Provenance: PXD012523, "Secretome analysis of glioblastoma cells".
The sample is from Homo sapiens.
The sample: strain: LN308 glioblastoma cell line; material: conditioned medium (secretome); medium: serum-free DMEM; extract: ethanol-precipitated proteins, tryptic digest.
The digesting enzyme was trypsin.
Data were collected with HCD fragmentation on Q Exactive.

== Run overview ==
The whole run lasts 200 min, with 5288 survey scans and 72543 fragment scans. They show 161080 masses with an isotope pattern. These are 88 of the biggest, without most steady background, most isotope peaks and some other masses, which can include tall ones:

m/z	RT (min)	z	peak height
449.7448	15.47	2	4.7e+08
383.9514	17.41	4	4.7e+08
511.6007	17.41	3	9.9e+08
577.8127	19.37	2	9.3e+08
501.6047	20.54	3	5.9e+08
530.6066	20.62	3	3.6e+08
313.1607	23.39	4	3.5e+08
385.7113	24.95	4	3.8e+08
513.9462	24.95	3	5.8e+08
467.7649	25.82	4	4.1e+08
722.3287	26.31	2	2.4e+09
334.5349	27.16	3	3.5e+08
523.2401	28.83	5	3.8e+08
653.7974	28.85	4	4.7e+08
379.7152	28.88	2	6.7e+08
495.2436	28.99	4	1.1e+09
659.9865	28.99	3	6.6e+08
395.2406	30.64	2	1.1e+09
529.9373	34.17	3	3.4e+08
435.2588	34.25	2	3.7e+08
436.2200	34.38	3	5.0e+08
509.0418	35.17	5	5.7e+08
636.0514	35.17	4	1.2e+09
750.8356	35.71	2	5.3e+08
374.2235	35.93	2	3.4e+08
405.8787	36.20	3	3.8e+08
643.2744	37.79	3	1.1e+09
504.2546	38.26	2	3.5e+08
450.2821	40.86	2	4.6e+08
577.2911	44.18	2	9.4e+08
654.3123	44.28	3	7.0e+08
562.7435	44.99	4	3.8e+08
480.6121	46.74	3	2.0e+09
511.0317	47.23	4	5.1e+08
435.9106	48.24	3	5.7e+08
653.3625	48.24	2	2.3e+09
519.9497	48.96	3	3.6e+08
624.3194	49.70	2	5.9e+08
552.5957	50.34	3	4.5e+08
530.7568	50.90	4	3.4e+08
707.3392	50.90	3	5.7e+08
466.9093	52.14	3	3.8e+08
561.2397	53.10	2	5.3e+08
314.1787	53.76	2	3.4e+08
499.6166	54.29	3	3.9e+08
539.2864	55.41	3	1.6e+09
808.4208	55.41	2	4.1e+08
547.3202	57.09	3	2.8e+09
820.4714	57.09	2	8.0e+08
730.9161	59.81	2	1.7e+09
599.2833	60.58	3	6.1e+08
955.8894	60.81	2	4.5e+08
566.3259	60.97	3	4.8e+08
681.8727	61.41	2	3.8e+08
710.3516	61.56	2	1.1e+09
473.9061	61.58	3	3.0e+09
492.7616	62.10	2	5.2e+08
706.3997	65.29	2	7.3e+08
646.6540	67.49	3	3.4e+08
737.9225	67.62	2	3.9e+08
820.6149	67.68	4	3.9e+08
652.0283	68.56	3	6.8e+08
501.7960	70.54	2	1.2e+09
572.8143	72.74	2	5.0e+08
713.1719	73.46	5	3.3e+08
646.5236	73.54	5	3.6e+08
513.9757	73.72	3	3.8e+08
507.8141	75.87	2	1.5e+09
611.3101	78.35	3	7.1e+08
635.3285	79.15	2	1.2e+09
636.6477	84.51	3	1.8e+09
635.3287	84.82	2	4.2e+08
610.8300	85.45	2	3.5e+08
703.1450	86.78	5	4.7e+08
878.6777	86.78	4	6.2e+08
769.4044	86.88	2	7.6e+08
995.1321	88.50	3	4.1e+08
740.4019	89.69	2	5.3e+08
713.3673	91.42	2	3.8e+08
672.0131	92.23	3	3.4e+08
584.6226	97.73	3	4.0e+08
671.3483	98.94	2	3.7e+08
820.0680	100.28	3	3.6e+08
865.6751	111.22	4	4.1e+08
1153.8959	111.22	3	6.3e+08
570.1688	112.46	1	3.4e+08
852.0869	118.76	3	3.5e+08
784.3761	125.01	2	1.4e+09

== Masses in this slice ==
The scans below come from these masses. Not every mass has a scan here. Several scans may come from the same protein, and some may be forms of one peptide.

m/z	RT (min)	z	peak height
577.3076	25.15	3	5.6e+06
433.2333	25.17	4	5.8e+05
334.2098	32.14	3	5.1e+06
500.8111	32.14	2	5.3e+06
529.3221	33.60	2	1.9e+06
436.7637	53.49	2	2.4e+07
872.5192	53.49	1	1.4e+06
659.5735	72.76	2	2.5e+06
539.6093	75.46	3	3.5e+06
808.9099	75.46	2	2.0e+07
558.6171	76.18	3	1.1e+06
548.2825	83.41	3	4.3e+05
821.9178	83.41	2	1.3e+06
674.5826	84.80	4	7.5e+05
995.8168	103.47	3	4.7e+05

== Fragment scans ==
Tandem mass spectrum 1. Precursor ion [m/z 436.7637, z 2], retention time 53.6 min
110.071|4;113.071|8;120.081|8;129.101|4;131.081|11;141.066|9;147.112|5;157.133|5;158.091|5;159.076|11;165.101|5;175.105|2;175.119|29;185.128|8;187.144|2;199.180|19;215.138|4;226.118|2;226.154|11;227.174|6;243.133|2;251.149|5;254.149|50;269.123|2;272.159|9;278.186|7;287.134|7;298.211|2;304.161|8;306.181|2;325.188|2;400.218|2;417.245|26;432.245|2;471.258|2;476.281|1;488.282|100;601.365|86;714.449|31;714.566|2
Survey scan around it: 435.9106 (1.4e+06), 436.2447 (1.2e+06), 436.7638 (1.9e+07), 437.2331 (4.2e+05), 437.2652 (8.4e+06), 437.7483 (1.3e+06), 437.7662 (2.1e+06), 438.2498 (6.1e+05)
Identified fragments:
175.119	y1
304.161	y2
417.245	y3
488.282	y4
601.365	y5
714.449	y6
159.076	b2
272.159	b3
158.091	y1-NH3
287.134	y2-NH3
400.218	y3-NH3
471.258	y4-NH3
141.066	b2-H2O
254.149	b3-H2O
131.081	a2
157.133	LA-CO internal
185.128	LA internal
187.144	TL-CO internal
199.180	LL-CO internal
215.138	TL internal
227.174	LL internal
243.133	LE internal
298.211	LLA internal
Candidates:
1. GTLLALER: 99%
Source protein: Thrombospondin-1 (THBS1, P07996)

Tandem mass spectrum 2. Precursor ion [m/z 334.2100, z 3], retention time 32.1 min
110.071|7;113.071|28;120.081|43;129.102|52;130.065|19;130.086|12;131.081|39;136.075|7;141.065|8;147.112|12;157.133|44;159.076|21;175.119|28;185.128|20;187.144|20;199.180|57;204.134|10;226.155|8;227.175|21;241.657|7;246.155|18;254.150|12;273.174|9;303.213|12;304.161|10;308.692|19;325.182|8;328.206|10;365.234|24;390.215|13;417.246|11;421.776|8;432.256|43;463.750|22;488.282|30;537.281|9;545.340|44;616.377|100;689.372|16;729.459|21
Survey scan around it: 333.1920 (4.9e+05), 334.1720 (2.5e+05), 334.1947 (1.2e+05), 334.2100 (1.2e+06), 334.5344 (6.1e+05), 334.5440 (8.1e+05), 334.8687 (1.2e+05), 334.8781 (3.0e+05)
Against scan 1, the neutral mass is about 128.10 Da heavier. Shared peaks include that scan's b2. Moved by the same mass: scan 1's y1 to 303.213 (y2 here), y2 to 432.256 (y3 here), y3 to 545.340 (y4 here), y4 to 616.377 (y5 here), y5 to 729.459 (y6 here).
Identified fragments:
147.112	y1
303.213	y2
432.256	y3
545.340	y4
273.174	y4++
616.377	y5
308.692	y5++
729.459	y6
365.234	y6++
421.776	y7++
159.076	b2
129.102	y1-H2O
130.086	y1-NH3
141.065	b2-H2O
254.150	b3-H2O
131.081	a2
328.206	precursor-H2O+++
157.133	LA-CO internal
185.128	LA internal
199.180	LL-CO internal
227.175	LL internal
Candidates:
1. GTLLALERK: 99%
Source protein: Thrombospondin-1 (THBS1, P07996)

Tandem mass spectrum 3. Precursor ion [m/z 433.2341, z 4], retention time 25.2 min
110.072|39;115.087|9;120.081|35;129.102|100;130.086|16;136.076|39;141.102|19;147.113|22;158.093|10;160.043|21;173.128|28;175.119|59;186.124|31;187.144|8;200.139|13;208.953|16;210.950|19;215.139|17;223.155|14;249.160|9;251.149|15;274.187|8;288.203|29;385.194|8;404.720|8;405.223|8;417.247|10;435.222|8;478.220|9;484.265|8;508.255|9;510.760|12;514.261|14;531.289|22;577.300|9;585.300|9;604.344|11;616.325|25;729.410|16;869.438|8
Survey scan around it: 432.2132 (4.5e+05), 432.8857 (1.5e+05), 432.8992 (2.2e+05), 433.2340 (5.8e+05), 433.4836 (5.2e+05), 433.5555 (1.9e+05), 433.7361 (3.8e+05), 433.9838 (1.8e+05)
Identified fragments:
175.119	y1
288.203	y2
417.247	y3
531.289	y4
186.124	b1
508.255	b8++
158.093	y1-NH3
514.261	y4-NH3
585.300	y5-NH3
869.438	b7-NH3
435.222	b7-NH3++
Candidates:
1. [+57.0215]-KVTEENKELANELR: 25%
2. KVTEENK[+57.0215]ELANELR: 5%
Source protein: Thrombospondin-1 (THBS1, P07996), if the peptide is right

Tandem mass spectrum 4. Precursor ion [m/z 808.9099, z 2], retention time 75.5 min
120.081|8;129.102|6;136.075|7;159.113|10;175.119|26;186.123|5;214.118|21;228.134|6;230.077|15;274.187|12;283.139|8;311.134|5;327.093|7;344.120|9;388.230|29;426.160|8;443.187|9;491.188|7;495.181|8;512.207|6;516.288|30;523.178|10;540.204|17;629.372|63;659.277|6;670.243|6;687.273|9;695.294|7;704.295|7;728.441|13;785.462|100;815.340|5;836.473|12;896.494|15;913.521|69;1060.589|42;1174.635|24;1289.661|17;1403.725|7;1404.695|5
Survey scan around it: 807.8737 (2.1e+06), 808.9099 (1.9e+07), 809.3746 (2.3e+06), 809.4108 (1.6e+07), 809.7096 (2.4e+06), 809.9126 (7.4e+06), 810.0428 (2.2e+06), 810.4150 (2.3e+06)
Identified fragments:
175.119	y1
274.187	y2
388.230	y3
516.288	y4
629.372	y5
728.441	y6
785.462	y7
913.521	y8
1060.589	y9
1174.635	y10
1289.661	y11
214.118	b3
443.187	b5
704.295	b7
896.494	y8-NH3
311.134	b4-NH3
426.160	b5-NH3
540.204	b6-NH3
687.273	b7-NH3
186.123	a3
230.077	ND internal
344.120	NDN internal
491.188	NDNF internal
120.081	imm F
Candidates:
1. GGVNDNFQGVLQNVR: 99%
Source protein: Thrombospondin-1 (THBS1, P07996)

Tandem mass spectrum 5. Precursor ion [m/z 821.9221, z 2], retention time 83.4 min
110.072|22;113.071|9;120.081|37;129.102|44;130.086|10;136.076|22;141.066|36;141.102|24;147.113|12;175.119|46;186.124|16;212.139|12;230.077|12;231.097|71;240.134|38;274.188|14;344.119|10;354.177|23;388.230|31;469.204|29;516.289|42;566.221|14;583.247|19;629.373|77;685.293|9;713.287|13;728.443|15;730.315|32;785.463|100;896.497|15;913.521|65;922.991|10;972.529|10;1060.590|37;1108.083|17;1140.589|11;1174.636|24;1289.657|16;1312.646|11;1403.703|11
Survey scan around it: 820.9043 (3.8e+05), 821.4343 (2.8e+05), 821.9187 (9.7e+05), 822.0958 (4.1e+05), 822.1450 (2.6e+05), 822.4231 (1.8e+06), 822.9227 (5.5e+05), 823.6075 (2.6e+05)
Against scan 4, the neutral mass is about 26.02 Da heavier. Shared peaks include scan 4's y4, y5, y6, y7, y8, y9, y10 and y11. Shifted by that mass: that scan's b5 to 469.204, b7 to 730.315.
Identified fragments:
175.119	y1
274.188	y2
388.230	y3
516.289	y4
629.373	y5
728.443	y6
785.463	y7
913.521	y8
1060.590	y9
1174.636	y10
1289.657	y11
1403.703	y12
141.066	b2
240.134	b3
354.177	b4
469.204	b5
583.247	b6
730.315	b7
896.497	y8-NH3
566.221	b6-NH3
713.287	b7-NH3
113.071	a2
212.139	a3
230.077	ND internal
344.119	NDN internal
120.081	imm F
Candidates:
1. [+26.0157]-GGVNDNFQGVLQNVR: 85%
Source protein: Thrombospondin-1 (THBS1, P07996)

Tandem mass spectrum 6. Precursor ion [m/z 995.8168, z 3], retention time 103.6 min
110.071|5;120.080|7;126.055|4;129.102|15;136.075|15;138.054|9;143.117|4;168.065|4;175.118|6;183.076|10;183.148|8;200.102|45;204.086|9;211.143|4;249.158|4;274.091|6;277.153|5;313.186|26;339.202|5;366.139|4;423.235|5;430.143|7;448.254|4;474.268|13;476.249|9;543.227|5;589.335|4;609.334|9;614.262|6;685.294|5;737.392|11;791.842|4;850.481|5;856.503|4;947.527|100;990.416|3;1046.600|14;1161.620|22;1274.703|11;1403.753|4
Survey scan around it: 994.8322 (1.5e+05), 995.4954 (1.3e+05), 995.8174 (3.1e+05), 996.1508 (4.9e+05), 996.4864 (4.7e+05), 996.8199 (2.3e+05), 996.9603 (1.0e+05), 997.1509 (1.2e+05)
Identified fragments:
175.118	y1
423.235	y3
609.334	y5
737.392	y6
850.481	y7
947.527	y8
474.268	y8++
1046.600	y9
1161.620	y10
1274.703	y11
1403.753	y12
200.102	b2
313.186	b3
476.249	b4
589.335	b5
791.842	b13++
183.076	b2-NH3
448.254	a4
183.148	PI-CO internal
211.143	PI internal
249.158	LY-CO internal
277.153	LY internal
339.202	PIQ internal
120.080	imm F
136.075	imm Y
Candidates:
1. AQLYIDC[+57.0215]EKM[+15.9949]ENAELDVPIQSVFTR: 99%
Source protein: Thrombospondin-1 (THBS1, P07996)

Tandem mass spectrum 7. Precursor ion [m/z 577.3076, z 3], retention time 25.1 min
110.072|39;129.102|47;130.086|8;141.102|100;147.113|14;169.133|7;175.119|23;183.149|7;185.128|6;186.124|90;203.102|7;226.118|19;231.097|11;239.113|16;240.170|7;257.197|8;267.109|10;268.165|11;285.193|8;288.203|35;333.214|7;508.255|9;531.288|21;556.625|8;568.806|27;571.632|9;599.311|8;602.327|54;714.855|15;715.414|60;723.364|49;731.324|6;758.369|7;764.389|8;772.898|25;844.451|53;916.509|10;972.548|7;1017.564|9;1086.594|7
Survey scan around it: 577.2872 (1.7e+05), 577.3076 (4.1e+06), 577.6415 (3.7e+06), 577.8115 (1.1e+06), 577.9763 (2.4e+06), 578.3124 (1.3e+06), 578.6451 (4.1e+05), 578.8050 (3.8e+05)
Identified fragments:
175.119	y1
288.203	y2
531.288	y4
602.327	y5
715.414	y6
844.451	y7
972.548	y8
1086.594	y9
723.364	y12++
772.898	y13++
186.124	b1
285.193	b2
758.369	b6
508.255	b8++
599.311	y10-H2O++
714.855	y12-NH3++
764.389	y13-NH3++
268.165	b2-NH3
257.197	a2
571.632	precursor-NH3+++
185.128	LA internal
203.102	TE-CO internal
231.097	TE internal
Candidates:
1. [+57.0215]-KVTEENKELANELR: 80%
2. K[+57.0215]VTEENKELANELR: 10%
Source protein: Thrombospondin-1 (THBS1, P07996)

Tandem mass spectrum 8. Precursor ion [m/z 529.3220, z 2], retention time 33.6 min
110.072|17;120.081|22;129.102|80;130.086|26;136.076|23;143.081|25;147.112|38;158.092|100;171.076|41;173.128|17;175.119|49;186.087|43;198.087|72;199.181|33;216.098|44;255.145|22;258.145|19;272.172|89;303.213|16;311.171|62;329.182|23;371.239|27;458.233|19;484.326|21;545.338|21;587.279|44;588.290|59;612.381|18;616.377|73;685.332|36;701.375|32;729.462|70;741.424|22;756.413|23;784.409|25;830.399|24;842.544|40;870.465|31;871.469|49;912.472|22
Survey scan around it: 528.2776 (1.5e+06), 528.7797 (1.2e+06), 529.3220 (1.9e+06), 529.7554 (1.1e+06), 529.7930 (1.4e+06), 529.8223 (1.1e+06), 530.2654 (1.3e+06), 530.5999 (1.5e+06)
Against scan 2, this peptide measures about 57.02 Da heavier. Shared peaks include that scan's y1, y2, y4, y5 and y6. Moved by the same mass: that scan's b2 to 216.098.
Identified fragments:
147.112	y1
303.213	y2
545.338	y4
616.377	y5
729.462	y6
842.544	y7
216.098	b2
329.182	b3
129.102	y1-H2O
130.086	y1-NH3
198.087	b2-H2O
311.171	b3-H2O
Candidates:
1. [+57.0215]-GTLLALERK: 70%
Source protein: Thrombospondin-1 (THBS1, P07996), if the peptide is right

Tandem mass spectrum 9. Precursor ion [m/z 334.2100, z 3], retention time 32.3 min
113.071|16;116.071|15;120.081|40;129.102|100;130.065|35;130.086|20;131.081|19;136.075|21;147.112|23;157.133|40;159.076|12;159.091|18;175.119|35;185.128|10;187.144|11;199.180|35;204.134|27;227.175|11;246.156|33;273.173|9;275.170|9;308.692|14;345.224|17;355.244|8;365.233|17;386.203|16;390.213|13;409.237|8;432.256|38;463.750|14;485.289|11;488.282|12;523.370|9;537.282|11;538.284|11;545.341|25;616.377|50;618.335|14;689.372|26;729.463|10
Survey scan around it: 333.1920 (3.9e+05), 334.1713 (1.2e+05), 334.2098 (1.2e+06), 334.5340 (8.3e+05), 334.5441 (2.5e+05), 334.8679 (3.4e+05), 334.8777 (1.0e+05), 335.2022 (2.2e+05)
The same precursor as scan 2 and at about the same time. The peaks in common include that scan's y1, y3, y4, y4++, y5, y5++, y6 and y6++.
Identified fragments:
147.112	y1
432.256	y3
545.341	y4
273.173	y4++
616.377	y5
308.692	y5++
729.463	y6
365.233	y6++
159.076	b2
129.102	y1-H2O
130.086	y1-NH3
131.081	a2
Candidates:
1. GTLLALERK: 99%
Source protein: Thrombospondin-1 (THBS1, P07996)

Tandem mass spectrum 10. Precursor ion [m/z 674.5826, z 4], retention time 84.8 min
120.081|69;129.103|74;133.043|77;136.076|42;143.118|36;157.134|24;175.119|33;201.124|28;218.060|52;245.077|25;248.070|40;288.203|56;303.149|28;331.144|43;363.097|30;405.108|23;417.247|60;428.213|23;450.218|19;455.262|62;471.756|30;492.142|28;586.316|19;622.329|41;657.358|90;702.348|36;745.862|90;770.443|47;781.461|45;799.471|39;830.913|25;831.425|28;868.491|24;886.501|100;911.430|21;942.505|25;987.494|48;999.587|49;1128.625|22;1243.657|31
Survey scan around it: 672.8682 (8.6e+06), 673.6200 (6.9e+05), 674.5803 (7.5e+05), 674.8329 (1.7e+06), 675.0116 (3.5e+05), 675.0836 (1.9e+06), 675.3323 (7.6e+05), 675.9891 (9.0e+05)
Identified fragments: nothing assigned
Candidates: no reliable match

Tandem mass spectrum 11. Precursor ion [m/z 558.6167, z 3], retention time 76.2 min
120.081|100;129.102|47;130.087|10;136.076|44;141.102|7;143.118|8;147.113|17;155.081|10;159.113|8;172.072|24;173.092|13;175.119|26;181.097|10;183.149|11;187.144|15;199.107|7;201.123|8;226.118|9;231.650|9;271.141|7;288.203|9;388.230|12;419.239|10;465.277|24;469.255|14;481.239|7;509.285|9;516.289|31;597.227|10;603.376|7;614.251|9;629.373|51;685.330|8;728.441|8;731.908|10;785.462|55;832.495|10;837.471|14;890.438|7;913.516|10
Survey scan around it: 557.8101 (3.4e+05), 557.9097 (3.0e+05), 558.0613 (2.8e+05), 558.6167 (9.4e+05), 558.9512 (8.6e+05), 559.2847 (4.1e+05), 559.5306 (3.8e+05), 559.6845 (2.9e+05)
Compared with scan 4, this peptide measures about 57.02 Da heavier. Shared peaks include scan 4's y1, y3, y4, y5, y6, y7 and y8. Shifted by that mass: scan 4's b3 to 271.141.
Identified fragments:
175.119	y1
388.230	y3
516.289	y4
629.373	y5
728.441	y6
785.462	y7
913.516	y8
172.072	b2
271.141	b3
614.251	b6
597.227	b6-NH3
120.081	imm F
Candidates:
1. [+57.0215]-GGVNDNFQGVLQNVR: 70%
Source protein: Thrombospondin-1 (THBS1, P07996), if the peptide is right

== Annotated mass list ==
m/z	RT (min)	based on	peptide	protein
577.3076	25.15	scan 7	[+57.0215]-KVTEENKELANELR (site uncertain)	THBS1
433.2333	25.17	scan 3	[+57.0215]-KVTEENKELANELR (only a guess)	THBS1, if the peptide is right
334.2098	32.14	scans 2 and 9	GTLLALERK	THBS1
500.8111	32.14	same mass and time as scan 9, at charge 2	GTLLALERK	THBS1
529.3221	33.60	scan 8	[+57.0215]-GTLLALERK (uncertain)	THBS1, if the peptide is right
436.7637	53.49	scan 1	GTLLALER	THBS1
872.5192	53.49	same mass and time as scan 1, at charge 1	GTLLALER	THBS1
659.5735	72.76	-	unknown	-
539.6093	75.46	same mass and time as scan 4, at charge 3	GGVNDNFQGVLQNVR	THBS1
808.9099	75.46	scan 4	GGVNDNFQGVLQNVR	THBS1
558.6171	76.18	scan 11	[+57.0215]-GGVNDNFQGVLQNVR (uncertain)	THBS1, if the peptide is right
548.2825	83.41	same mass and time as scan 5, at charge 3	[+26.0157]-GGVNDNFQGVLQNVR	THBS1
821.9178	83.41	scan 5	[+26.0157]-GGVNDNFQGVLQNVR	THBS1
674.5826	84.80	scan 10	unknown	-
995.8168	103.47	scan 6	AQLYIDC[+57.0215]EKM[+15.9949]ENAELDVPIQSVFTR	THBS1

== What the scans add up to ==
- Scans 1, 2, 4, 5, 6, 7 and 9: 5 peptides of Thrombospondin-1 (THBS1, P07996). These scans cover residues 102-110, 165-189, 202-216 and 300-313 of its 1170 residues. Scans 3, 8 and 11 may belong here too.